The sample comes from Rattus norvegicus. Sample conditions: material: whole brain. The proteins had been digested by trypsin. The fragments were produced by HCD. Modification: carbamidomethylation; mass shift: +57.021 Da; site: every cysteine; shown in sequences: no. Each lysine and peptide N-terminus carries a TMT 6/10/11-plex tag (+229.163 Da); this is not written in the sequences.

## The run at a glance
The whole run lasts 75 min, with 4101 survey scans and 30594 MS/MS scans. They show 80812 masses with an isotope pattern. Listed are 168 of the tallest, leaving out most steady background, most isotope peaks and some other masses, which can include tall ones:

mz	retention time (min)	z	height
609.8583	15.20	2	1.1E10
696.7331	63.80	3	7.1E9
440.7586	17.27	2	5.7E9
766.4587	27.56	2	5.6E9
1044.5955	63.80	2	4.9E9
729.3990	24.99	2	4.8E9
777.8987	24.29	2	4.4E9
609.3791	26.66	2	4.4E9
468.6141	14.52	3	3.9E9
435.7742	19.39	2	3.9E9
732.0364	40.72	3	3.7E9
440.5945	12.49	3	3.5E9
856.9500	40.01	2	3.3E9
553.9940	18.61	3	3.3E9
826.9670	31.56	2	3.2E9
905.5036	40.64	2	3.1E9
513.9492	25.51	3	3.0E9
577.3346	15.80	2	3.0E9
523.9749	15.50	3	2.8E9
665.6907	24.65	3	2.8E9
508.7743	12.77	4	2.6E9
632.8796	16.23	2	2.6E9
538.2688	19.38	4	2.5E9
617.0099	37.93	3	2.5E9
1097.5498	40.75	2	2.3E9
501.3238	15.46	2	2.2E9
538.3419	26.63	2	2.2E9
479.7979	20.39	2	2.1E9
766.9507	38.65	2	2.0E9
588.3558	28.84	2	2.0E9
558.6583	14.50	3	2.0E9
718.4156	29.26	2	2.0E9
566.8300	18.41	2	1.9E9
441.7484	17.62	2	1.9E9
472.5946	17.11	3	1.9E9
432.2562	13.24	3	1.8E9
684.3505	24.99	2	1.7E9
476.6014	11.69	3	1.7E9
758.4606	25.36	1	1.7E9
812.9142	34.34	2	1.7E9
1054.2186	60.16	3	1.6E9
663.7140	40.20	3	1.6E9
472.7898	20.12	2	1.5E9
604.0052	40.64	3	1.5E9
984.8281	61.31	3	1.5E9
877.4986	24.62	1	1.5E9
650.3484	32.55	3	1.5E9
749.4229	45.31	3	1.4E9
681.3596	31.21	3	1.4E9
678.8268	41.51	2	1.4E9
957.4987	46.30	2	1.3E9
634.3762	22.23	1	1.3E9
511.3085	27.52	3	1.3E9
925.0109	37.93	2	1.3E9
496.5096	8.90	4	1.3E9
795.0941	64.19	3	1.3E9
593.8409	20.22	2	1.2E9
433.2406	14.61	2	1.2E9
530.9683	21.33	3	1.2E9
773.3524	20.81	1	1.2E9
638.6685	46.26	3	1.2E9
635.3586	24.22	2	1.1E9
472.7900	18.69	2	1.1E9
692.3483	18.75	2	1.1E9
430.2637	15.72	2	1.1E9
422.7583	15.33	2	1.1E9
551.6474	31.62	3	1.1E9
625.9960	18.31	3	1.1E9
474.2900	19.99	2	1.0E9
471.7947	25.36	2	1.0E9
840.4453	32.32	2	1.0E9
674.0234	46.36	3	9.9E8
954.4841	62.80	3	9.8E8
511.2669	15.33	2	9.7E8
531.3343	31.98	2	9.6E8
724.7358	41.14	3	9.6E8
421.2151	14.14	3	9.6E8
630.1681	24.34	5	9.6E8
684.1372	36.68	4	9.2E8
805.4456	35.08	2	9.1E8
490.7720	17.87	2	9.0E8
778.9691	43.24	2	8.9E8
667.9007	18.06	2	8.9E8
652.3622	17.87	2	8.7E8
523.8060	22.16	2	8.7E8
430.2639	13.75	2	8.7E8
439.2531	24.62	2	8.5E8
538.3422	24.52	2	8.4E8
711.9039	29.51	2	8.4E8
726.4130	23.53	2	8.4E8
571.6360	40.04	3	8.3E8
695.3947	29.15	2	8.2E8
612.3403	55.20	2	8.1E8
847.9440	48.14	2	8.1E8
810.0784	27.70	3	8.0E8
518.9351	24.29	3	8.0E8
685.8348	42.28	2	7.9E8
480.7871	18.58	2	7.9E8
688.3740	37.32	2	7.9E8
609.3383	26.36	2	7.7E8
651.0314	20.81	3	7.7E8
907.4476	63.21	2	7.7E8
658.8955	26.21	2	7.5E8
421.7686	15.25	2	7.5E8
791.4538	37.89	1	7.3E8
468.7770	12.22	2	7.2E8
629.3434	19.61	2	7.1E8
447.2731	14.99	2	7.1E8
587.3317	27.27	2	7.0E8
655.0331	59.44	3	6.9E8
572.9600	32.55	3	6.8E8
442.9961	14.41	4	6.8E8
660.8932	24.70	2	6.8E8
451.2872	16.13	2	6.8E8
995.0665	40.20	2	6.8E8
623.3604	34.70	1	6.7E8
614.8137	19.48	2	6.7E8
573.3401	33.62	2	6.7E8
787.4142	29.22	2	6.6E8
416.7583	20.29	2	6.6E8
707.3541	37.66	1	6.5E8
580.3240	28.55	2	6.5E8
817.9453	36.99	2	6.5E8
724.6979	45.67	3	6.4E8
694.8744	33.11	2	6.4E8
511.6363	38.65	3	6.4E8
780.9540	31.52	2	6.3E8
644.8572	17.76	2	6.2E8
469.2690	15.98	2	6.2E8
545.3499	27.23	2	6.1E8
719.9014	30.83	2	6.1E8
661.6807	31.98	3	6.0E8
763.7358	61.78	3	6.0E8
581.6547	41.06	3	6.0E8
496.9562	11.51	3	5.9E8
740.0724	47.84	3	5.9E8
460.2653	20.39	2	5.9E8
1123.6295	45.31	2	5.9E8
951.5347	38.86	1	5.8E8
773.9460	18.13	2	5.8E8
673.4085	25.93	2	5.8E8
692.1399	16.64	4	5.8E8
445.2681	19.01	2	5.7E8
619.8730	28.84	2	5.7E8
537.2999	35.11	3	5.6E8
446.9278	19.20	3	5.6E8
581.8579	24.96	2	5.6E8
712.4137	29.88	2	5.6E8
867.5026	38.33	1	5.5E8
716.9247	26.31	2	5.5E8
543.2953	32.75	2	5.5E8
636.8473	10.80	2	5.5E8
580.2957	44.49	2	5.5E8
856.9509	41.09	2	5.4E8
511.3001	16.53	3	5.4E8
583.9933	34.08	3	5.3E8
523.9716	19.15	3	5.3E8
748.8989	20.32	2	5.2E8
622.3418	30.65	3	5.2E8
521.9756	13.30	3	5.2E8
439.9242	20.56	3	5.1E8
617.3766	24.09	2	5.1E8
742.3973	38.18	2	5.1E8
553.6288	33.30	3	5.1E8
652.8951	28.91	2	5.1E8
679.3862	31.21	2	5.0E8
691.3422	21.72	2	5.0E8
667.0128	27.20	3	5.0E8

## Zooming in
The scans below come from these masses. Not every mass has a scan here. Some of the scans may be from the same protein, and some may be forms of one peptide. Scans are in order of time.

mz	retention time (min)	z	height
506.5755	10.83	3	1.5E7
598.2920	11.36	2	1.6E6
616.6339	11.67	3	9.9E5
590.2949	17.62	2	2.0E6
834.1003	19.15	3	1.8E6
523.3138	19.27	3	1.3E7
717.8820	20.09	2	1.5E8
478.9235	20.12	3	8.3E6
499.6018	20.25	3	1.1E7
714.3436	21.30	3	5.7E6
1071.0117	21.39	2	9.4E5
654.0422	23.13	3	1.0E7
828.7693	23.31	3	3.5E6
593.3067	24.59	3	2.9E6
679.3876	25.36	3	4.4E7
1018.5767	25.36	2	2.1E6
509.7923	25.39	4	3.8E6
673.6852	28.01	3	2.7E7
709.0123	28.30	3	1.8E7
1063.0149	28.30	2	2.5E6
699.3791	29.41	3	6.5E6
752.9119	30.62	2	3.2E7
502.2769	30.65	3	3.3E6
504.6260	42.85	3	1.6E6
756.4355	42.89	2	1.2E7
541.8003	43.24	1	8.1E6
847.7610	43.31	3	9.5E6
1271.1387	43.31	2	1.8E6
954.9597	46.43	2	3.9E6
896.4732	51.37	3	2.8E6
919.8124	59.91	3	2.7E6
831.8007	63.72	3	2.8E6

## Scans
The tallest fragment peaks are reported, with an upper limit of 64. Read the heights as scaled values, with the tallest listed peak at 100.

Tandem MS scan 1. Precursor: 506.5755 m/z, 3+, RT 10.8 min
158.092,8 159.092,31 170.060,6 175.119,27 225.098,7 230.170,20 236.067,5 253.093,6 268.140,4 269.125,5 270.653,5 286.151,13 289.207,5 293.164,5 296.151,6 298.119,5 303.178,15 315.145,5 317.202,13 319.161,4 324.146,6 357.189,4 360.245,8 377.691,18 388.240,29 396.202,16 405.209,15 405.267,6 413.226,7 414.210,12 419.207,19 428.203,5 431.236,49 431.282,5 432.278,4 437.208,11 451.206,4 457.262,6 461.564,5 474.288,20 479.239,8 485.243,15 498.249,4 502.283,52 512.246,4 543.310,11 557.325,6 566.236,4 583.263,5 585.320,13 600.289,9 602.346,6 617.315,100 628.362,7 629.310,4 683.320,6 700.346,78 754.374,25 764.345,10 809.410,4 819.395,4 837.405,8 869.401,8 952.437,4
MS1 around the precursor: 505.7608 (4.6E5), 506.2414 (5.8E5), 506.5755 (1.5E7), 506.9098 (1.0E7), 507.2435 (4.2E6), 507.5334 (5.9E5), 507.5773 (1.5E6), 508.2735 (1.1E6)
Candidate peptides:
1) SANM(+15.99)DHWQQR (confident, 99%)
Peak annotations: 158.092 is y(1)-NH3 | 159.092 is imm W | 175.119 is y(1) | 225.098 is int DH-CO | 230.170 is intact tag | 253.093 is int DH | 286.151 is y(2)-NH3 | 289.207 is a(1) | 296.151 is int HW-CO | 303.178 is y(2) | 315.145 is int WQ | 317.202 is b(1) | 324.146 is int HW | 360.245 is a(2) | 377.691 is y(5)++ | 388.240 is b(2) | 413.226 is y(3)-H2O | 414.210 is y(3)-NH3 | 431.236 is y(3) | 451.206 is b(6)++ | 474.288 is a(3) | 485.243 is precursor-CH4SO+++ | 502.283 is b(3) | 585.320 is b(4)-CH4SO | 600.289 is y(4)-NH3 | 617.315 is y(4) | 700.346 is b(5)-CH4SO | 754.374 is y(5) | 764.345 is b(5) | 837.405 is b(6)-CH4SO | 869.401 is y(6) | 952.437 is y(7)-CH4SO

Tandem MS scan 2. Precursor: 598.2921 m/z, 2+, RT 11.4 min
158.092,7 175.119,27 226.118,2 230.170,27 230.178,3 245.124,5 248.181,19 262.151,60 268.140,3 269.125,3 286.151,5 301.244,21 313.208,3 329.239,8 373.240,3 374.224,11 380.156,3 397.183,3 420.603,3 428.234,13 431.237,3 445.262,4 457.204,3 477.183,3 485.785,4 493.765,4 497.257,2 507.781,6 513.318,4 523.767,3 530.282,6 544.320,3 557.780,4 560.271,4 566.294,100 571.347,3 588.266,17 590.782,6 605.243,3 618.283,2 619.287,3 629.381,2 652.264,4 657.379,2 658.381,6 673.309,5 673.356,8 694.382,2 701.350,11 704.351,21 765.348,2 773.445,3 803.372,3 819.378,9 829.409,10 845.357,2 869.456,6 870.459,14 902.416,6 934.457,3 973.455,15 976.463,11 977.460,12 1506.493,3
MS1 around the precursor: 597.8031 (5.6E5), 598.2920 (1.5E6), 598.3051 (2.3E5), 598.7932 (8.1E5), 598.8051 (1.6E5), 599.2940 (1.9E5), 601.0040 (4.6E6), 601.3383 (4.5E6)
Candidate peptides:
1) M(+15.99)DCIQQR (fairly confident, 90%)
Peak annotations: 158.092 is y(1)-NH3 | 175.119 is y(1) | 230.170 is intact tag | 286.151 is y(2)-NH3 | 428.234 is b(2)-CH4SO | 431.237 is y(3) | 544.320 is y(4) | 566.294 is precursor-CH4SO++ | 588.266 is b(3)-CH4SO | 652.264 is b(3) | 701.350 is b(4)-CH4SO | 704.351 is y(5) | 765.348 is b(4) | 819.378 is y(6) | 829.409 is b(5)-CH4SO

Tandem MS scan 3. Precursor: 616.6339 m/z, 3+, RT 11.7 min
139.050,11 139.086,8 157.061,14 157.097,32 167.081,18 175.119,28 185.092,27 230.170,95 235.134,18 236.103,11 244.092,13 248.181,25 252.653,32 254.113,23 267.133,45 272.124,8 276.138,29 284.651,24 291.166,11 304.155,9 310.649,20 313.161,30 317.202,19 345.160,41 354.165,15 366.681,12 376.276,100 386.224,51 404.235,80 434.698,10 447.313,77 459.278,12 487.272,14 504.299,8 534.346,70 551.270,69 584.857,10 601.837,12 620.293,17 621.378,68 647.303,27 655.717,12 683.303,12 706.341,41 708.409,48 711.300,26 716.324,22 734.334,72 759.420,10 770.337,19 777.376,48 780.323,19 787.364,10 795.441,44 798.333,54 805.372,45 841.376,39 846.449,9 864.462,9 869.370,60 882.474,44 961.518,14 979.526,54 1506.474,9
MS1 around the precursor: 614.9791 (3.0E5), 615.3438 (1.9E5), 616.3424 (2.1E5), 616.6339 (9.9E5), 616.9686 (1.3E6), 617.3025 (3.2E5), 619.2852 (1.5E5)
Candidate peptides:
1) SSM(+15.99)CSAPSSSSSAK (confident, 99%)
Peak annotations: 157.097 is int PS-CO | 167.081 is int PS-H2O | 185.092 is int PS | 230.170 is intact tag | 254.113 is int PSS-H2O | 272.124 is int PSS | 317.202 is b(1) | 376.276 is y(1) | 386.224 is b(2)-H2O | 404.235 is b(2) | 447.313 is y(2) | 487.272 is b(3)-CH4SO | 534.346 is y(3) | 551.270 is b(3) | 621.378 is y(4) | 647.303 is b(4)-CH4SO | 683.303 is a(4) | 708.409 is y(5) | 711.300 is b(4) | 734.334 is b(5)-CH4SO | 770.337 is a(5) | 780.323 is b(5)-H2O | 795.441 is y(6) | 798.333 is b(5) | 805.372 is b(6)-CH4SO | 841.376 is a(6) | 864.462 is y(7)-H2O | 869.370 is b(6) | 882.474 is y(7) | 961.518 is y(8)-H2O | 979.526 is y(8)

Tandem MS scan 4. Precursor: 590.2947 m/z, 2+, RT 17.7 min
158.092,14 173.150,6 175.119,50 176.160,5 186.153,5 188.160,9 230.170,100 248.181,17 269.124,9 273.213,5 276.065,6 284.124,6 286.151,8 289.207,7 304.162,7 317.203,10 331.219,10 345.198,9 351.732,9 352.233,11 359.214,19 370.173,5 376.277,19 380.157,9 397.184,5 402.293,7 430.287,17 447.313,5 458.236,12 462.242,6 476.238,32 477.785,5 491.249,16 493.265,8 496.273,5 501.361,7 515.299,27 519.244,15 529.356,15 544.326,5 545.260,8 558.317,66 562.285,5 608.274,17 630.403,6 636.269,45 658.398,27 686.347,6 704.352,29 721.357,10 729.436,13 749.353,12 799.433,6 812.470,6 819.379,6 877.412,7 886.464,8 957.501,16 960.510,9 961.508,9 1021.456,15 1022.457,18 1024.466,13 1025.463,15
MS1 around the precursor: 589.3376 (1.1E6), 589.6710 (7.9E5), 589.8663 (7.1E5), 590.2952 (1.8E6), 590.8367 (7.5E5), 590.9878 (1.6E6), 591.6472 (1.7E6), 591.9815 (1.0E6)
Against scan 2, the neutral mass is about 15.99 Da lighter. Recurring here: scan 2's y(1), y(4), y(5) and y(6). Moved by the same mass: that scan's b(3) to 636.269, b(4) to 749.353.
Candidate peptides:
1) MDCIQQR (confident, 99%)
Peak annotations: 158.092 is y(1)-NH3 | 175.119 is y(1) | 230.170 is intact tag | 286.151 is y(2)-NH3 | 476.238 is b(2) | 544.326 is y(4) | 608.274 is a(3) | 636.269 is b(3) | 704.352 is y(5) | 721.357 is a(4) | 749.353 is b(4) | 819.379 is y(6) | 877.412 is b(5)

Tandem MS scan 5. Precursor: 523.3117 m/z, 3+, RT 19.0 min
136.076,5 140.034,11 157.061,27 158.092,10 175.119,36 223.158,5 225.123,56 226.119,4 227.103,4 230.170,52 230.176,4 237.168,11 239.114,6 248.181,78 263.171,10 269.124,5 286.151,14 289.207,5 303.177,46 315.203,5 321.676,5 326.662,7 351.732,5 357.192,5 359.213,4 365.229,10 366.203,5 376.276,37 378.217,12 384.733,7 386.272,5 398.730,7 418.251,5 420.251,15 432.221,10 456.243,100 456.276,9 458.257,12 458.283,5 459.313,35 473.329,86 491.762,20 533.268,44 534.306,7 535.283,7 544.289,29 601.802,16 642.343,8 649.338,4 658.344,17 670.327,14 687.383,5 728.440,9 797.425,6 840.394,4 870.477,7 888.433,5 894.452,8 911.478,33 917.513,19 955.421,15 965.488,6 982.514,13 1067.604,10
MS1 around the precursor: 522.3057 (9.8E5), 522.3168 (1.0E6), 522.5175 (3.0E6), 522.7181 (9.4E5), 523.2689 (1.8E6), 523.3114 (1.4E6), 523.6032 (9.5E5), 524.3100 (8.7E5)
Candidate peptides:
1) RSPPEDAIPK (confident, 99%)
Peak annotations: 230.170 is intact tag | 237.168 is y(2)++ | 376.276 is y(1) | 386.272 is b(1) | 398.730 is b(5)++ | 456.243 is b(6)++ | 456.276 is b(2)-NH3 | 473.329 is y(2) | 491.762 is b(7)++ | 894.452 is b(6)-NH3 | 911.478 is b(6) | 965.488 is b(7)-NH3 | 982.514 is b(7)

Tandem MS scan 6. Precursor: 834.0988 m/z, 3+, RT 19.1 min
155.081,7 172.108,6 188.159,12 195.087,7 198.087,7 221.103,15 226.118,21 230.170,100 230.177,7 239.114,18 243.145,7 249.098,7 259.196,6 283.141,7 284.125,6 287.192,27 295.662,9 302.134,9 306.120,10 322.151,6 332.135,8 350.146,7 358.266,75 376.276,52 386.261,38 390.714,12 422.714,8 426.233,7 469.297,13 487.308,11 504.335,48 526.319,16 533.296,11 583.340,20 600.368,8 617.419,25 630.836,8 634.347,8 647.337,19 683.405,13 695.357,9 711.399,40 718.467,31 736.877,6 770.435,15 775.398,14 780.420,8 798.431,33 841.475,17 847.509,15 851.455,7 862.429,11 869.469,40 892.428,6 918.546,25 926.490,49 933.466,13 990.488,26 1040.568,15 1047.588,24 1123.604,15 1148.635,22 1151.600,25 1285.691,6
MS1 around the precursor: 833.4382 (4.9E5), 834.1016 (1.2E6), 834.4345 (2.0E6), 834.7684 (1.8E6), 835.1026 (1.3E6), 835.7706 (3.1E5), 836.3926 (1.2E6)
Candidate peptides:
1) GVM(+15.99)GGQSAGPQHTEAETIQK (confident, 99%)
Peak annotations: 155.081 is int GP | 221.103 is int HT-H2O | 226.118 is int PQ | 230.170 is intact tag | 239.114 is int HT | 259.196 is a(1) | 283.141 is int GPQ | 284.125 is int TEA-H2O | 287.192 is b(1) | 302.134 is int TEA | 358.266 is a(2) | 376.276 is y(1) | 386.261 is b(2) | 469.297 is b(3)-CH4SO | 487.308 is y(2)-NH3 | 504.335 is y(2) | 526.319 is b(4)-CH4SO | 533.296 is b(3) | 583.340 is b(5)-CH4SO | 617.419 is y(3) | 634.347 is y(9)-H2O++ | 647.337 is b(5) | 711.399 is b(6)-CH4SO | 718.467 is y(4) | 775.398 is b(6) | 798.431 is b(7)-CH4SO | 847.509 is y(5) | 862.429 is b(7) | 869.469 is b(8)-CH4SO | 918.546 is y(6) | 926.490 is b(9)-CH4SO | 933.466 is b(8) | 990.488 is b(9) | 1047.588 is y(7) | 1148.635 is y(8) | 1151.600 is b(11)-CH4SO | 1285.691 is y(9)

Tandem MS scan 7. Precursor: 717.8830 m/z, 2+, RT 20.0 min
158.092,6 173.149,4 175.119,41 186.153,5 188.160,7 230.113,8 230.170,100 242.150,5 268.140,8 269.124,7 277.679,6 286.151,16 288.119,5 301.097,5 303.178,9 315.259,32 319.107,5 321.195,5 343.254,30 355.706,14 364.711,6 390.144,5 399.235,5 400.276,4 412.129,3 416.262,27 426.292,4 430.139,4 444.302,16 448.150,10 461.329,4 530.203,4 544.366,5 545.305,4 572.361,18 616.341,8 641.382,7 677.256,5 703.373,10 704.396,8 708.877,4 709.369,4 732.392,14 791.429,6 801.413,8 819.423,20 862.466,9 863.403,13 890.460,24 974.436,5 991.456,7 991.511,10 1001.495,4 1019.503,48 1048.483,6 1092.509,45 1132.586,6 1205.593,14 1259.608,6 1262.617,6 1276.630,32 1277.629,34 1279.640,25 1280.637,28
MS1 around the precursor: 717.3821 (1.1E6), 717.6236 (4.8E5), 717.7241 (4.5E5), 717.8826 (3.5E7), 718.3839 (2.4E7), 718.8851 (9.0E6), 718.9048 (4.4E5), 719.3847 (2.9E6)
Candidate peptides:
1) ITQCSAEIQR (confident, 99%)
Peak annotations: 158.092 is y(1)-NH3 | 175.119 is y(1) | 230.113 is int TQ | 230.170 is intact tag | 242.150 is int IQ | 286.151 is y(2)-NH3 | 288.119 is int SAE | 301.097 is int CSA-H2O | 303.178 is y(2) | 315.259 is a(1) | 319.107 is int CSA | 343.254 is b(1) | 390.144 is int TQC | 399.235 is y(3)-NH3 | 416.262 is y(3) | 426.292 is b(2)-H2O | 444.302 is b(2) | 448.150 is int CSAE | 544.366 is a(3) | 545.305 is y(4) | 572.361 is b(3) | 616.341 is y(5) | 703.373 is y(6) | 704.396 is a(4) | 708.877 is precursor-H2O++ | 709.369 is precursor-NH3++ | 732.392 is b(4) | 791.429 is a(5) | 801.413 is b(5)-H2O | 819.423 is b(5) | 862.466 is a(6) | 863.403 is y(7) | 890.460 is b(6) | 974.436 is y(8)-NH3 | 991.456 is y(8) | 991.511 is a(7) | 1001.495 is b(7)-H2O | 1019.503 is b(7) | 1092.509 is y(9) | 1132.586 is b(8)

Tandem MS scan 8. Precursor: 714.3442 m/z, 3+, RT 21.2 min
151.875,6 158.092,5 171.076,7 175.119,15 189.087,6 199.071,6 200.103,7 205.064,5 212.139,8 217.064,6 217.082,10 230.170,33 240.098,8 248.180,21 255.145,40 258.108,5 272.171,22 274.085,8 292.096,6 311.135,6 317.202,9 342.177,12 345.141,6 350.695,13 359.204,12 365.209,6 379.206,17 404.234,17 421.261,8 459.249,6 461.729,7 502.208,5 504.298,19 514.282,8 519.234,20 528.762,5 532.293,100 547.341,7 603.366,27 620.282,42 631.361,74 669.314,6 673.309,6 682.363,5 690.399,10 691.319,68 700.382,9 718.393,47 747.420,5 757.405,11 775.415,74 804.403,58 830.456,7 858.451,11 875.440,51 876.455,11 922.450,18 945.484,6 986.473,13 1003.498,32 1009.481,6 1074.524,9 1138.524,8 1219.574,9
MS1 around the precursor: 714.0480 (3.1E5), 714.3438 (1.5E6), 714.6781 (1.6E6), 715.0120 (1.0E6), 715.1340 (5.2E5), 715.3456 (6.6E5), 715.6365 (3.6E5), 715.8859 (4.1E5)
Candidate peptides:
1) SSQVSGM(+15.99)SEQALATCSPR (confident, 99%)
Peak annotations: 158.092 is y(1)-NH3 | 175.119 is y(1) | 189.087 is int SE-CO | 199.071 is int SE-H2O | 200.103 is int QA | 205.064 is int GM(+15.99) | 217.082 is int SE | 230.170 is intact tag | 240.098 is int EQ-H2O | 255.145 is y(2)-NH3 | 258.108 is int EQ | 272.171 is y(2) | 274.085 is int SGM(+15.99)-H2O | 292.096 is int SGM(+15.99) | 317.202 is b(1) | 342.177 is y(3)-NH3 | 345.141 is int SEQ | 359.204 is y(3) | 404.234 is b(2) | 502.208 is y(4)-NH3 | 504.298 is a(3) | 514.282 is b(3)-H2O | 519.234 is y(4) | 532.293 is b(3) | 603.366 is a(4) | 620.282 is y(5) | 631.361 is b(4) | 673.309 is y(6)-H2O | 690.399 is a(5) | 691.319 is y(6) | 700.382 is b(5)-H2O | 718.393 is b(5) | 747.420 is a(6) | 757.405 is b(6)-H2O | 775.415 is b(6) | 804.403 is y(7) | 858.451 is b(7)-CH4SO | 875.440 is y(8) | 922.450 is b(7) | 945.484 is b(8)-CH4SO | 986.473 is y(9)-NH3 | 1003.498 is y(9) | 1009.481 is b(8) | 1074.524 is b(9)-CH4SO | 1138.524 is b(9) | 1219.574 is y(11)

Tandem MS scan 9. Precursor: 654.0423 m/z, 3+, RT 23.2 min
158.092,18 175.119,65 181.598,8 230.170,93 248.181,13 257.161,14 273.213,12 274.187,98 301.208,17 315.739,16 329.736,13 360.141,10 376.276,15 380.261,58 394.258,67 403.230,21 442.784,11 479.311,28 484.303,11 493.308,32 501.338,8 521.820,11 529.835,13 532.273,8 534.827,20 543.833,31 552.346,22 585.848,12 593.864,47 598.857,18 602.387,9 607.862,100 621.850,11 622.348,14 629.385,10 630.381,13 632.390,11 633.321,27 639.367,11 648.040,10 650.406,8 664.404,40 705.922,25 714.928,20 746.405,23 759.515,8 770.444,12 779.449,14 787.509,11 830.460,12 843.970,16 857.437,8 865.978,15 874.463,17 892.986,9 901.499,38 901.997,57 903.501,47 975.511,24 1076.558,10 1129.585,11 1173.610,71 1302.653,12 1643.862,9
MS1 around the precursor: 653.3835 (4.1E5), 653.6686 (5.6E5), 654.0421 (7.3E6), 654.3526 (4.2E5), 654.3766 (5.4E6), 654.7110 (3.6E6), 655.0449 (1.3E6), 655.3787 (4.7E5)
Candidate peptides:
1) AKEPTTQITEEVR (confident, 99%)
Peak annotations: 158.092 is y(1)-NH3 | 175.119 is y(1) | 230.170 is intact tag | 257.161 is y(2)-NH3 | 273.213 is a(1) | 274.187 is y(2) | 301.208 is b(1) | 329.736 is b(2)++ | 360.141 is int TEE | 394.258 is b(3)++ | 403.230 is y(3) | 442.784 is b(4)++ | 484.303 is b(5)-H2O++ | 493.308 is b(5)++ | 532.273 is y(4) | 534.827 is b(6)-H2O++ | 543.833 is b(6)++ | 598.857 is b(7)-H2O++ | 607.862 is b(7)++ | 633.321 is y(5) | 648.040 is precursor-H2O+++ | 664.404 is b(8)++ | 705.922 is b(9)-H2O++ | 714.928 is b(9)++ | 746.405 is y(6) | 759.515 is a(3) | 770.444 is b(10)-H2O++ | 779.449 is b(10)++ | 787.509 is b(3) | 830.460 is y(12)++ | 843.970 is b(11)++ | 857.437 is y(7)-NH3 | 874.463 is y(7) | 975.511 is y(8) | 1076.558 is y(9) | 1173.610 is y(10) | 1302.653 is y(11)

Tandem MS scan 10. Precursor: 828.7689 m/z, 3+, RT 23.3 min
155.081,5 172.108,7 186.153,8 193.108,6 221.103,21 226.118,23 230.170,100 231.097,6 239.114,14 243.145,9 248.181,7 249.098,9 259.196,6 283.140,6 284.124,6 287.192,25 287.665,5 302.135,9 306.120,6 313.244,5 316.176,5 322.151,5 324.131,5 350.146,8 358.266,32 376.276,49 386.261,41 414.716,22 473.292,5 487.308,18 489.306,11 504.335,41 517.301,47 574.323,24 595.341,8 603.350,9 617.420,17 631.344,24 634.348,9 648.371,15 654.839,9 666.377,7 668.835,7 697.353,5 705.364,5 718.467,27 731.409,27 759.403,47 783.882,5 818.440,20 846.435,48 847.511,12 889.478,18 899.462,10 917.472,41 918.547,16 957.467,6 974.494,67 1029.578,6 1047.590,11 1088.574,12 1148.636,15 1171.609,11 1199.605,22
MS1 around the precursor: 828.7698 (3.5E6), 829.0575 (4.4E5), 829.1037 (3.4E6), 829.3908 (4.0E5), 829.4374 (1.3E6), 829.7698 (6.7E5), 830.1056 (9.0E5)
Compared with scan 6, the neutral mass is about 15.99 Da lighter. Recurring here: that scan's y(1), y(2), y(3), y(4), y(5), y(6), y(7) and y(8). Moved by the same mass: scan 6's b(3) to 517.301, b(5) to 631.344, b(6) to 759.403, b(7) to 846.435, b(8) to 917.472.
Candidate peptides:
1) GVMGGQSAGPQHTEAETIQK (confident, 99%)
Peak annotations: 155.081 is int GP | 221.103 is int HT-H2O | 226.118 is int PQ | 230.170 is intact tag | 231.097 is int TE | 239.114 is int HT | 259.196 is a(1) | 283.140 is int GPQ | 284.124 is int TEA-H2O | 287.192 is b(1) | 302.135 is int TEA | 358.266 is a(2) | 376.276 is y(1) | 386.261 is b(2) | 487.308 is y(2)-NH3 | 489.306 is a(3) | 504.335 is y(2) | 517.301 is b(3) | 574.323 is b(4) | 603.350 is a(5) | 617.420 is y(3) | 631.344 is b(5) | 634.348 is y(9)-H2O++ | 668.835 is b(12)++ | 718.467 is y(4) | 731.409 is a(6) | 759.403 is b(6) | 783.882 is b(14)++ | 818.440 is a(7) | 846.435 is b(7) | 847.511 is y(5) | 889.478 is a(8) | 899.462 is b(8)-H2O | 917.472 is b(8) | 918.547 is y(6) | 957.467 is b(9)-NH3 | 974.494 is b(9) | 1029.578 is y(7)-H2O | 1047.590 is y(7) | 1148.636 is y(8) | 1171.609 is a(11) | 1199.605 is b(11)

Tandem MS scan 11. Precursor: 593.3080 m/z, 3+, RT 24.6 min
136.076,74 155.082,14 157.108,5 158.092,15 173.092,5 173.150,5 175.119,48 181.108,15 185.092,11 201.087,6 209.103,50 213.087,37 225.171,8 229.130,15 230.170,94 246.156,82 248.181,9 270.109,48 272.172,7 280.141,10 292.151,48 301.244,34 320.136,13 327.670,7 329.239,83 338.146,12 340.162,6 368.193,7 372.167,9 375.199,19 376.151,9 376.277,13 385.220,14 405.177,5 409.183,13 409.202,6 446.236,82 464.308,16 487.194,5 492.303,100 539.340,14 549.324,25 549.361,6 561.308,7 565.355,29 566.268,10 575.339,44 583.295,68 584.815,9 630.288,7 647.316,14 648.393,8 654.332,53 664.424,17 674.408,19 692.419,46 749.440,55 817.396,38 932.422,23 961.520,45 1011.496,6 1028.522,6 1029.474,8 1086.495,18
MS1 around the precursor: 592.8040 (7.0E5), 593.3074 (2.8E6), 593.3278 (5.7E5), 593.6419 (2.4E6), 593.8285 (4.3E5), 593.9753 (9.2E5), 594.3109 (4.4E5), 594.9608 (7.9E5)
Candidate peptides:
1) VYTVGPDYAHAEAR (confident, 99%)
Peak annotations: 136.076 is imm Y | 155.082 is int GP | 157.108 is y(1)-H2O | 158.092 is y(1)-NH3 | 173.092 is int AE-CO | 175.119 is y(1) | 181.108 is int AH-CO | 185.092 is int PD-CO | 201.087 is int AE | 209.103 is int AH | 213.087 is int PD | 229.130 is y(2)-NH3 | 230.170 is intact tag | 246.156 is y(2) | 270.109 is int GPD | 280.141 is int AHA | 292.151 is y(5)++ | 301.244 is a(1) | 320.136 is int HAE-H2O | 327.670 is y(6)++ | 329.239 is b(1) | 338.146 is int HAE | 372.167 is int YAH | 375.199 is y(3) | 376.151 is int PDY | 409.183 is int AHAE | 409.202 is y(7)++ | 446.236 is y(4) | 464.308 is a(2) | 487.194 is int DYAH | 492.303 is b(2) | 565.355 is a(3) | 566.268 is y(5)-NH3 | 575.339 is b(3)-H2O | 583.295 is y(5) | 654.332 is y(6) | 664.424 is a(4) | 674.408 is b(4)-H2O | 692.419 is b(4) | 749.440 is b(5) | 817.396 is y(7) | 932.422 is y(8) | 961.520 is b(7) | 1029.474 is y(9) | 1086.495 is y(10)

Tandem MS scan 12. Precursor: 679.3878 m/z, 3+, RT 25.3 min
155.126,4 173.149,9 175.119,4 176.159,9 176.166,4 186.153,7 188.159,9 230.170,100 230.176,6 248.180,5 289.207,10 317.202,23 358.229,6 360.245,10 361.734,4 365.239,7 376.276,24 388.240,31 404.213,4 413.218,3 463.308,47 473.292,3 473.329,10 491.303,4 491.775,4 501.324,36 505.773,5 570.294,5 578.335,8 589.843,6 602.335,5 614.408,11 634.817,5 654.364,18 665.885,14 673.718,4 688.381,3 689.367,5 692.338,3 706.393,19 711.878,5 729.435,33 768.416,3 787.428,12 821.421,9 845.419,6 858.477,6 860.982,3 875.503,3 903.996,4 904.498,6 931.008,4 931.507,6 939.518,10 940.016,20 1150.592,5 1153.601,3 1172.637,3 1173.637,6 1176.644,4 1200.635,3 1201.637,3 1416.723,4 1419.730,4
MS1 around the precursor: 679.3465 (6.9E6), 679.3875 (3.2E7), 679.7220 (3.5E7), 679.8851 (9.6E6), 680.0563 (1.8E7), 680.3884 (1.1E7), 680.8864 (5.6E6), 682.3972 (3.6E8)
Candidate peptides:
1) SALIDEKDQDSK (confident, 99%)
Peak annotations: 230.170 is intact tag | 289.207 is a(1) | 317.202 is b(1) | 360.245 is a(2) | 376.276 is y(1) | 388.240 is b(2) | 463.308 is y(2) | 473.292 is int KD | 473.329 is a(3) | 501.324 is b(3) | 578.335 is y(3) | 589.843 is y(6)++ | 602.335 is int DEK | 614.408 is b(4) | 654.364 is y(7)++ | 665.885 is b(8)++ | 673.718 is precursor-NH3+++ | 688.381 is y(4)-H2O | 689.367 is y(4)-NH3 | 706.393 is y(4) | 711.878 is y(8)++ | 729.435 is b(5) | 768.416 is y(9)++ | 787.428 is b(10)++ | 821.421 is y(5) | 858.477 is b(6)

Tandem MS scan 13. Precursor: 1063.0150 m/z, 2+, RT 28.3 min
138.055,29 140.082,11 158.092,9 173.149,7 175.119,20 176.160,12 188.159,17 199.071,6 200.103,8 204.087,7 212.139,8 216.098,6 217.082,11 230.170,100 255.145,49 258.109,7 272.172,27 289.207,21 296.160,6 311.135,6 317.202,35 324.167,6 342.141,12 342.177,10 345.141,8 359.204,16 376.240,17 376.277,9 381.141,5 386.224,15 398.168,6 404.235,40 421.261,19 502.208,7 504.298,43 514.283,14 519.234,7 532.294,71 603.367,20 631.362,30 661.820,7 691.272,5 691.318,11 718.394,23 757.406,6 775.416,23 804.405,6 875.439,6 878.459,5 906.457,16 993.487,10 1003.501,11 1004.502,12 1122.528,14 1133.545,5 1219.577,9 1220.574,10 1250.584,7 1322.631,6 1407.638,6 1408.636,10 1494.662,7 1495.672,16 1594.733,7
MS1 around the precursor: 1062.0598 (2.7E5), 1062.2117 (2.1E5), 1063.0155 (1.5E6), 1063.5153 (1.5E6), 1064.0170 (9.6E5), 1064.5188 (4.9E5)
Compared with scan 8, this peptide measures about 16.00 Da lighter. Recurring here: that scan's y(2), y(3), y(4), y(6), y(7), y(8), y(9) and y(11). Shifted by that mass: that scan's b(7) to 906.457, b(8) to 993.487, b(9) to 1122.528.
Candidate peptides:
1) SSQVSGMSEQALATCSPR (confident, 99%)
Peak annotations: 158.092 is y(1)-NH3 | 175.119 is y(1) | 199.071 is int SE-H2O | 200.103 is int QA | 216.098 is int SQ | 217.082 is int SE | 230.170 is intact tag | 255.145 is y(2)-NH3 | 258.109 is int EQ | 272.172 is y(2) | 289.207 is a(1) | 317.202 is b(1) | 342.177 is y(3)-NH3 | 345.141 is int SEQ | 359.204 is y(3) | 376.240 is a(2) | 386.224 is b(2)-H2O | 404.235 is b(2) | 502.208 is y(4)-NH3 | 504.298 is a(3) | 514.283 is b(3)-H2O | 519.234 is y(4) | 532.294 is b(3) | 603.367 is a(4) | 631.362 is b(4) | 691.318 is y(6) | 718.394 is b(5) | 757.406 is b(6)-H2O | 775.416 is b(6) | 804.405 is y(7) | 875.439 is y(8) | 878.459 is a(7) | 906.457 is b(7) | 993.487 is b(8) | 1003.501 is y(9) | 1004.502 is y(9) 13C | 1122.528 is b(9) | 1219.577 is y(11) | 1220.574 is y(11) 13C | 1250.584 is b(10) | 1407.638 is y(13) | 1494.662 is y(14)

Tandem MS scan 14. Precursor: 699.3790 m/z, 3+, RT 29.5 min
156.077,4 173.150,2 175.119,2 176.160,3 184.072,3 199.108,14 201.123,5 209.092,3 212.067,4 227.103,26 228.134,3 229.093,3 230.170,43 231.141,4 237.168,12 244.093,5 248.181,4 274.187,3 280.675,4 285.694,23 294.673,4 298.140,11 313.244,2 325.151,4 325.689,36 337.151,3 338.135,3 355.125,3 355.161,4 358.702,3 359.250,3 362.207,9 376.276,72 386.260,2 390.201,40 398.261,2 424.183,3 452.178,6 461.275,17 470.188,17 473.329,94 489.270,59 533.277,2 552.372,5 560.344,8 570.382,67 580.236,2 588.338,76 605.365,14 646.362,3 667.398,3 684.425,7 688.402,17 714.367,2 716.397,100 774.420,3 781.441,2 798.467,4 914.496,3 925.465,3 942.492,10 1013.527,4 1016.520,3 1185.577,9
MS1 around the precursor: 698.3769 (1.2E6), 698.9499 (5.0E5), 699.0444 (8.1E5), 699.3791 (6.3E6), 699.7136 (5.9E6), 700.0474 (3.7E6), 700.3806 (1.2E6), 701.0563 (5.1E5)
Candidate peptides:
1) CVVQPEAGDLNNPPK (confident, 99%)
Peak annotations: 199.108 is int PE-CO | 209.092 is int PE-H2O | 227.103 is int PE | 228.134 is int VQ | 229.093 is int NN | 230.170 is intact tag | 237.168 is y(2)++ | 244.093 is int AGD | 285.694 is y(3)++ | 298.140 is int PEA | 337.151 is int QPE-H2O | 355.161 is int QPE | 359.250 is y(1)-NH3 | 362.207 is a(1) | 376.276 is y(1) | 390.201 is b(1) | 461.275 is a(2) | 470.188 is int PEAGD | 473.329 is y(2) | 489.270 is b(2) | 552.372 is y(3)-H2O | 560.344 is a(3) | 570.382 is y(3) | 588.338 is b(3) | 667.398 is y(4)-NH3 | 684.425 is y(4) | 688.402 is a(4) | 716.397 is b(4) | 781.441 is y(5)-NH3 | 798.467 is y(5) | 914.496 is a(6) | 925.465 is b(6)-NH3 | 942.492 is b(6) | 1013.527 is b(7) | 1185.577 is b(9)

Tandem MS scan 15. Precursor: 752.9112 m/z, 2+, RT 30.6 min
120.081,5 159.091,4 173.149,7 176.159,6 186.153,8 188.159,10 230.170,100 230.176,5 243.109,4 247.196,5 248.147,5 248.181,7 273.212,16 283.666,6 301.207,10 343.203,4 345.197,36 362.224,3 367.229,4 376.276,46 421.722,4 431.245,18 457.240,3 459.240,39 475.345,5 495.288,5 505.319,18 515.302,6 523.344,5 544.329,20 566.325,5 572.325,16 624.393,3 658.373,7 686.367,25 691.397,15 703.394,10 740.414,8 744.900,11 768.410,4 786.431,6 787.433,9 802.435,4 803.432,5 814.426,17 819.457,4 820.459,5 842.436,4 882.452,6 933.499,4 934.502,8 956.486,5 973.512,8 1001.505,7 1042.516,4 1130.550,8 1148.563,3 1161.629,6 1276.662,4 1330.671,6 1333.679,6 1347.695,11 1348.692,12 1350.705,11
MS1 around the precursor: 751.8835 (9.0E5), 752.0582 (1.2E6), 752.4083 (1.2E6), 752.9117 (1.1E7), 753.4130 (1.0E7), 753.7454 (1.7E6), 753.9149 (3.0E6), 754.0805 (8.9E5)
Candidate peptides:
1) DNLNQWEK (confident, 99%)
Peak annotations: 159.091 is imm W | 230.170 is intact tag | 345.197 is b(1) | 376.276 is y(1) | 431.245 is a(2) | 459.240 is b(2) | 505.319 is y(2) | 544.329 is a(3) | 572.325 is b(3) | 658.373 is a(4) | 686.367 is b(4) | 691.397 is y(3) | 786.431 is a(5) | 802.435 is y(4)-NH3 | 814.426 is b(5) | 819.457 is y(4) | 933.499 is y(5)

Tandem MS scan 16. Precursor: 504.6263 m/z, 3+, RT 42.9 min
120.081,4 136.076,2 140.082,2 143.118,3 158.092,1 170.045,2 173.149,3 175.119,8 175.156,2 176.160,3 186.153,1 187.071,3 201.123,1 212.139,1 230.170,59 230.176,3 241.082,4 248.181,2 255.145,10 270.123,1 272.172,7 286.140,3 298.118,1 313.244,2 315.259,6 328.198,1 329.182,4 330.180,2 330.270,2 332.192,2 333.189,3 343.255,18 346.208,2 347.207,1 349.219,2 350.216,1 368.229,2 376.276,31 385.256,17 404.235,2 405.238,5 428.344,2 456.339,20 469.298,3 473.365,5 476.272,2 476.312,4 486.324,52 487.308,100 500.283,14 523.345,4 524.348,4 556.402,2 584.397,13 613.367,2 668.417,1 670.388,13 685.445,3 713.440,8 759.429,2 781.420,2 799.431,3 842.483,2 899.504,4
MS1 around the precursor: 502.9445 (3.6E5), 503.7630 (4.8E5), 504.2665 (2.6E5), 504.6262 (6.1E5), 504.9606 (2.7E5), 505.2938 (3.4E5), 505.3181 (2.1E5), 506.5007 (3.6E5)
Candidate peptides:
1) ILQEEGIDLPR (confident, 99%)
Peak annotations: 158.092 is y(1)-NH3 | 175.119 is y(1) | 230.170 is intact tag | 255.145 is y(2)-NH3 | 272.172 is y(2) | 286.140 is int GID | 315.259 is a(1) | 343.255 is b(1) | 368.229 is y(3)-NH3 | 385.256 is y(3) | 428.344 is a(2) | 456.339 is b(2) | 500.283 is y(4) | 556.402 is a(3) | 584.397 is b(3) | 613.367 is y(5) | 670.388 is y(6) | 685.445 is a(4) | 713.440 is b(4) | 781.420 is y(7)-H2O | 799.431 is y(7) | 842.483 is b(5) | 899.504 is b(6)

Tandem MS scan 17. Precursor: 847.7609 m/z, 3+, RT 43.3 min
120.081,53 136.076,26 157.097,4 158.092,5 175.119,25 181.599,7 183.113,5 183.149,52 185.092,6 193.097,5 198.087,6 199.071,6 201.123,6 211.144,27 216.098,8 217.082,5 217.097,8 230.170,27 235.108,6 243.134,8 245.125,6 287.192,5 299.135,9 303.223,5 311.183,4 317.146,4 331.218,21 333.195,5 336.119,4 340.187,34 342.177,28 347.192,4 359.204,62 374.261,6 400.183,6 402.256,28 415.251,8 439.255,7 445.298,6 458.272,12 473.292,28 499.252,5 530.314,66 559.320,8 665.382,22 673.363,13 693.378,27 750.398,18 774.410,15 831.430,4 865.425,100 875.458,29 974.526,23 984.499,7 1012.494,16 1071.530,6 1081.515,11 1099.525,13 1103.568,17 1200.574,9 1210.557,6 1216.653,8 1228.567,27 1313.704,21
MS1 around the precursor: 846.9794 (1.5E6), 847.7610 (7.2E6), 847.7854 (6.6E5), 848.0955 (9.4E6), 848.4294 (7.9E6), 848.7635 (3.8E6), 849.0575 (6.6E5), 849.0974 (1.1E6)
Candidate peptides:
1) TAAGYGDFSEPLEVTTNTVPSR (confident, 99%)
Peak annotations: 120.081 is imm F | 136.076 is imm Y | 157.097 is int PS-CO | 158.092 is y(1)-NH3 | 175.119 is y(1) | 183.113 is int VT-H2O | 183.149 is int PL-CO | 185.092 is int PS | 198.087 is int TN-H2O | 199.071 is int SE-H2O | 201.123 is int VT | 211.144 is int PL | 216.098 is int TN | 217.082 is int SE | 217.097 is int FS-H2O | 230.170 is intact tag | 235.108 is int FS | 243.134 is int LE | 245.125 is y(2)-NH3 | 299.135 is int TTN-H2O | 303.223 is a(1) | 317.146 is int TTN | 331.218 is b(1) | 336.119 is int YGD | 340.187 is int EPL | 342.177 is y(3)-NH3 | 359.204 is y(3) | 374.261 is a(2) | 402.256 is b(2) | 439.255 is int PLEV | 445.298 is a(3) | 458.272 is y(4) | 473.292 is b(3) | 530.314 is b(4) | 559.320 is y(5) | 665.382 is a(5) | 673.363 is y(6) | 693.378 is b(5) | 750.398 is b(6) | 774.410 is y(7) | 865.425 is b(7) | 875.458 is y(8) | 974.526 is y(9) | 984.499 is a(8) | 1012.494 is b(8) | 1071.530 is a(9) | 1081.515 is b(9)-H2O | 1099.525 is b(9) | 1103.568 is y(10) | 1200.574 is a(10) | 1210.557 is b(10)-H2O | 1216.653 is y(11) | 1228.567 is b(10) | 1313.704 is y(12)

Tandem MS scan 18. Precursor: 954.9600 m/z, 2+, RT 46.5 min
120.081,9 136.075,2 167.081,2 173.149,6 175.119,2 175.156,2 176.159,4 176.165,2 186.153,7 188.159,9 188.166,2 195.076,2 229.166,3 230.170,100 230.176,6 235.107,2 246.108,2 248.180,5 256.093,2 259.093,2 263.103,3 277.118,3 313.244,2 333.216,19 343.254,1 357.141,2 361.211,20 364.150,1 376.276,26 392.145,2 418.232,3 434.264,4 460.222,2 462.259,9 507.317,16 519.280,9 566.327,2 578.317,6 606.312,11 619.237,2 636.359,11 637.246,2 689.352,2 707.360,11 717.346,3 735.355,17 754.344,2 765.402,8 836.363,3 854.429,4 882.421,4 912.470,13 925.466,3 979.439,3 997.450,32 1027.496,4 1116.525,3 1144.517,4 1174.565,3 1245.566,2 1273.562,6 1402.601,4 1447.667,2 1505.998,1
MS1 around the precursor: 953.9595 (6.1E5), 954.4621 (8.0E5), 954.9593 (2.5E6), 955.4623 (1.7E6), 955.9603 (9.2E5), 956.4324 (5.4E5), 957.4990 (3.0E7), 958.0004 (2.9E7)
Candidate peptides:
1) MTGSEFDFEEMK (confident, 99%)
Peak annotations: 120.081 is imm F | 230.170 is intact tag | 235.107 is int FD-CO | 246.108 is int TGS | 259.093 is int EE | 263.103 is int FD | 277.118 is int EF | 333.216 is a(1) | 361.211 is b(1) | 364.150 is int SEF | 376.276 is y(1) | 392.145 is int EFD | 434.264 is a(2) | 462.259 is b(2) | 507.317 is y(2) | 519.280 is b(3) | 578.317 is a(4) | 606.312 is b(4) | 636.359 is y(3) | 707.360 is a(5) | 717.346 is b(5)-H2O | 735.355 is b(5) | 765.402 is y(4) | 854.429 is a(6) | 882.421 is b(6) | 912.470 is y(5) | 979.439 is b(7)-H2O | 997.450 is b(7) | 1027.496 is y(6) | 1116.525 is a(8) | 1144.517 is b(8) | 1174.565 is y(7) | 1245.566 is a(9) | 1273.562 is b(9) | 1402.601 is b(10) | 1447.667 is y(10)

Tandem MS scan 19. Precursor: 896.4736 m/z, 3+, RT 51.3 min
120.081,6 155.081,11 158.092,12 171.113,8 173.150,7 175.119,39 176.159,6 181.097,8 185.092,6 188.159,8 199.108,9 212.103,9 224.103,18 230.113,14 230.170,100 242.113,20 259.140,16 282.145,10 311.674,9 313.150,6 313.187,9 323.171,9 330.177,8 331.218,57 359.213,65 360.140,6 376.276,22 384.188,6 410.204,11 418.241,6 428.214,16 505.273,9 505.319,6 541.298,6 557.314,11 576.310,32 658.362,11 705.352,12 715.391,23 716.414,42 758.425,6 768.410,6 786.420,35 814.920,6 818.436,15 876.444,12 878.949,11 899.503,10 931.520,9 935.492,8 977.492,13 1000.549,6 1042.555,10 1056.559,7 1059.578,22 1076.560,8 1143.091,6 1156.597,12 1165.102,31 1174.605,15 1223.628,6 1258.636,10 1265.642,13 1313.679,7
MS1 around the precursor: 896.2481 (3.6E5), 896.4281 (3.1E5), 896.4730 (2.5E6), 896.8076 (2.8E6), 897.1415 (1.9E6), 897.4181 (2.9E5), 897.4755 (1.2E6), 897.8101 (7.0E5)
Candidate peptides:
1) EPTTQITEEVRDQLLEASAATR (confident, 99%)
Peak annotations: 158.092 is y(1)-NH3 | 171.113 is int PT-CO | 175.119 is y(1) | 181.097 is int PT-H2O | 199.108 is int PT | 212.103 is int TQ-H2O | 230.113 is int TQ | 230.170 is intact tag | 259.140 is y(2)-NH3 | 330.177 is y(3)-NH3 | 331.218 is a(1) | 359.213 is b(1) | 360.140 is int TEE | 418.241 is y(4) | 428.214 is int PTTQ | 505.273 is y(5) | 541.298 is int PTTQI | 557.314 is b(3) | 576.310 is y(6) | 658.362 is b(4) | 705.352 is y(7) | 715.391 is y(13)++ | 758.425 is a(5) | 768.410 is b(5)-H2O | 786.420 is b(5) | 814.920 is b(12)++ | 818.436 is y(8) | 878.949 is b(13)++ | 899.503 is b(6) | 931.520 is y(9) | 935.492 is b(14)++ | 1000.549 is b(7) | 1042.555 is y(10)-NH3 | 1056.559 is b(16)++ | 1059.578 is y(10) | 1156.597 is y(11)-H2O | 1165.102 is y(21)++ | 1174.605 is y(11) | 1258.636 is b(9) | 1313.679 is y(12)-NH3

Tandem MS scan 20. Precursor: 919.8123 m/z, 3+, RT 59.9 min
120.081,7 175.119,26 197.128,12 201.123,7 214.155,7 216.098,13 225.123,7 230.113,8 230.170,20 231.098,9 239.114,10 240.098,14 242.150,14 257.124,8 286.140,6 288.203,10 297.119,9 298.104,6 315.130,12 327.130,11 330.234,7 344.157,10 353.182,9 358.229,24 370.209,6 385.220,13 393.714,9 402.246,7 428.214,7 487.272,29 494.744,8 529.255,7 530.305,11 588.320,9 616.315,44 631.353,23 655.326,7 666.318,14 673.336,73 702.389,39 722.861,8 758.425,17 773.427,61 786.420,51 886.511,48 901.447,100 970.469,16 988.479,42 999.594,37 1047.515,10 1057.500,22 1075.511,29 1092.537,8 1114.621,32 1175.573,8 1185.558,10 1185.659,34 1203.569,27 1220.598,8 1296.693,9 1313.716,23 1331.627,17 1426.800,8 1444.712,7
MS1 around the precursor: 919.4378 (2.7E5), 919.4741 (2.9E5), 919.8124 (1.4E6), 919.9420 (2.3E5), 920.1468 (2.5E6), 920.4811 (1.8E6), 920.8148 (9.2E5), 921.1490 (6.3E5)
Candidate peptides:
1) QEEGLDSSQQLQADILAATQNLR (confident, 99%)
Peak annotations: 175.119 is y(1) | 214.155 is int QL-CO | 216.098 is int SQ | 230.113 is int TQ | 230.170 is intact tag | 242.150 is int QL | 257.124 is int QQ | 286.140 is int GLD | 288.203 is y(2) | 315.130 is int QAD | 330.234 is a(1) | 344.157 is int SQQ | 358.229 is b(1) | 370.209 is int QQL | 385.220 is y(3)-NH3 | 402.246 is y(3) | 428.214 is int LQAD | 487.272 is b(2) | 530.305 is y(4) | 588.320 is a(3) | 616.315 is b(3) | 631.353 is y(5) | 655.326 is b(4)-H2O | 673.336 is b(4) | 702.389 is y(6) | 758.425 is a(5) | 773.427 is y(7) | 786.420 is b(5) | 886.511 is y(8) | 901.447 is b(6) | 970.469 is b(7)-H2O | 988.479 is b(7) | 999.594 is y(9) | 1047.515 is a(8) | 1057.500 is b(8)-H2O | 1075.511 is b(8) | 1114.621 is y(10) | 1175.573 is a(9) | 1185.558 is b(9)-H2O | 1185.659 is y(11) | 1203.569 is b(9) | 1296.693 is y(12)-NH3 | 1313.716 is y(12) | 1331.627 is b(10) | 1426.800 is y(13) | 1444.712 is b(11)

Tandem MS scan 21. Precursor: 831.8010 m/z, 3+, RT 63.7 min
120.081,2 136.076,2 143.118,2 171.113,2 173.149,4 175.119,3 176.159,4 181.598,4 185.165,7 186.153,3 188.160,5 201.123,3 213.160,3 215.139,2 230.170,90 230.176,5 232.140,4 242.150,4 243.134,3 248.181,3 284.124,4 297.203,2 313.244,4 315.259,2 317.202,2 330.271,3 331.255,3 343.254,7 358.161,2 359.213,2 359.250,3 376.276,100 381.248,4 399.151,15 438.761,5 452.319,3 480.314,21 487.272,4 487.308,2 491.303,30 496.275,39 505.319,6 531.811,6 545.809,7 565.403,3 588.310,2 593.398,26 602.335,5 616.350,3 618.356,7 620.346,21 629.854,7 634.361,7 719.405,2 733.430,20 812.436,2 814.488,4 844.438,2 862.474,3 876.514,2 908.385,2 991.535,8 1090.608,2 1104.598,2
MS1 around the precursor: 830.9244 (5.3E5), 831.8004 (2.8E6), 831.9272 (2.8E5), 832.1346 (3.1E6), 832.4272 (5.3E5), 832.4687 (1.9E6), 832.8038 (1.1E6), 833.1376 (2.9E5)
Candidate peptides:
1) LHLPADDVVSIIEEVEEK (confident, 99%)
Peak annotations: 201.123 is int SI | 215.139 is int IE-CO | 230.170 is intact tag | 243.134 is int IE | 284.124 is int PAD | 297.203 is b(3)++ | 315.259 is a(1) | 343.254 is b(1) | 358.161 is int EEV | 359.250 is y(1)-NH3 | 376.276 is y(1) | 381.248 is b(5)++ | 399.151 is int PADD | 438.761 is b(6)++ | 452.319 is a(2) | 480.314 is b(2) | 487.272 is b(7)-H2O++ | 487.308 is y(2)-H2O | 496.275 is b(7)++ | 505.319 is y(2) | 545.809 is b(8)++ | 565.403 is a(3) | 593.398 is b(3) | 616.350 is y(3)-H2O | 629.854 is b(10)-H2O++ | 634.361 is y(3) | 733.430 is y(4) | 862.474 is y(5) | 876.514 is b(6) | 991.535 is b(7) | 1090.608 is b(8) | 1104.598 is y(7)

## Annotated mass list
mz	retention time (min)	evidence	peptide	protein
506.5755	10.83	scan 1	SANM(+15.99)DHWQQR	Mat2b
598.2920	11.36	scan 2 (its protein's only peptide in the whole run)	M(+15.99)DCIQQR	Setdb1 (rests on one peptide)
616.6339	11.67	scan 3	SSM(+15.99)CSAPSSSSSAK	Mtss2
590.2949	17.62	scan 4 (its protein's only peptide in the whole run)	MDCIQQR	Setdb1 (rests on one peptide)
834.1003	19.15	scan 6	GVM(+15.99)GGQSAGPQHTEAETIQK	Uso1
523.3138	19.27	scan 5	RSPPEDAIPK	Rcc1
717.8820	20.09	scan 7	ITQCSAEIQR	Stx7
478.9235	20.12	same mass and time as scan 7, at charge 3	ITQCSAEIQR	Stx7
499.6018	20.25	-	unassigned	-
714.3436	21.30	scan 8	SSQVSGM(+15.99)SEQALATCSPR	Uso1
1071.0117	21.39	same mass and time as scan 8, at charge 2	SSQVSGM(+15.99)SEQALATCSPR	Uso1
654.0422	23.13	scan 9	AKEPTTQITEEVR	Itpr1
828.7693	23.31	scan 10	GVMGGQSAGPQHTEAETIQK	Uso1
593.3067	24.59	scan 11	VYTVGPDYAHAEAR	Ppip5k1
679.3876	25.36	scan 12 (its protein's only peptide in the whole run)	SALIDEKDQDSK	Glrx5 (rests on one peptide)
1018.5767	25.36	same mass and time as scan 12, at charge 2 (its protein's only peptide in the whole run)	SALIDEKDQDSK	Glrx5 (rests on one peptide)
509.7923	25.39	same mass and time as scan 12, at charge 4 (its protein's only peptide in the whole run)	SALIDEKDQDSK	Glrx5 (rests on one peptide)
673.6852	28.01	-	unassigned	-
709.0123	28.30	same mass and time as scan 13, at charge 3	SSQVSGMSEQALATCSPR	Uso1
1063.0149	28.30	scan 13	SSQVSGMSEQALATCSPR	Uso1
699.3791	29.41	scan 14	CVVQPEAGDLNNPPK	Itpr1
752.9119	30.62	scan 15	DNLNQWEK	Pde10a
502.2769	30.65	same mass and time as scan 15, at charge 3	DNLNQWEK	Pde10a
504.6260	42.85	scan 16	ILQEEGIDLPR	Ppip5k1
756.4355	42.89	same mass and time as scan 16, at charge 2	ILQEEGIDLPR	Ppip5k1
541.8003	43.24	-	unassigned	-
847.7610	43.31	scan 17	TAAGYGDFSEPLEVTTNTVPSR	Epha4
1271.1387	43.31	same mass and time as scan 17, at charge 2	TAAGYGDFSEPLEVTTNTVPSR	Epha4
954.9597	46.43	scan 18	MTGSEFDFEEMK	Gdi2
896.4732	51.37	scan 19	EPTTQITEEVRDQLLEASAATR	Itpr1
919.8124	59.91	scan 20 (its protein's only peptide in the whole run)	QEEGLDSSQQLQADILAATQNLR	Tmem119 (rests on one peptide)
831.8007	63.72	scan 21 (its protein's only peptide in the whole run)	LHLPADDVVSIIEEVEEK	Vgf (rests on one peptide)

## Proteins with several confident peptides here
- Scans 6, 8, 10 and 13: 2 peptides of General vesicular transport factor p115 (Uso1, P41542). These scans cover residues 6-25 and 765-782 of its 959 residues.
- Scans 9, 14 and 19: 3 peptides of Inositol 1,4,5-trisphosphate-gated calcium channel ITPR1 (Itpr1, P29994). These scans cover residues 37-51 and 1901-1924 of its 2750 residues.
- Scans 11 and 16: 2 peptides of Inositol hexakisphosphate and diphosphoinositol-pentakisphosphate kinase 1 (Ppip5k1, P0C644). These scans cover residues 153-163 and 262-275 of its 1434 residues.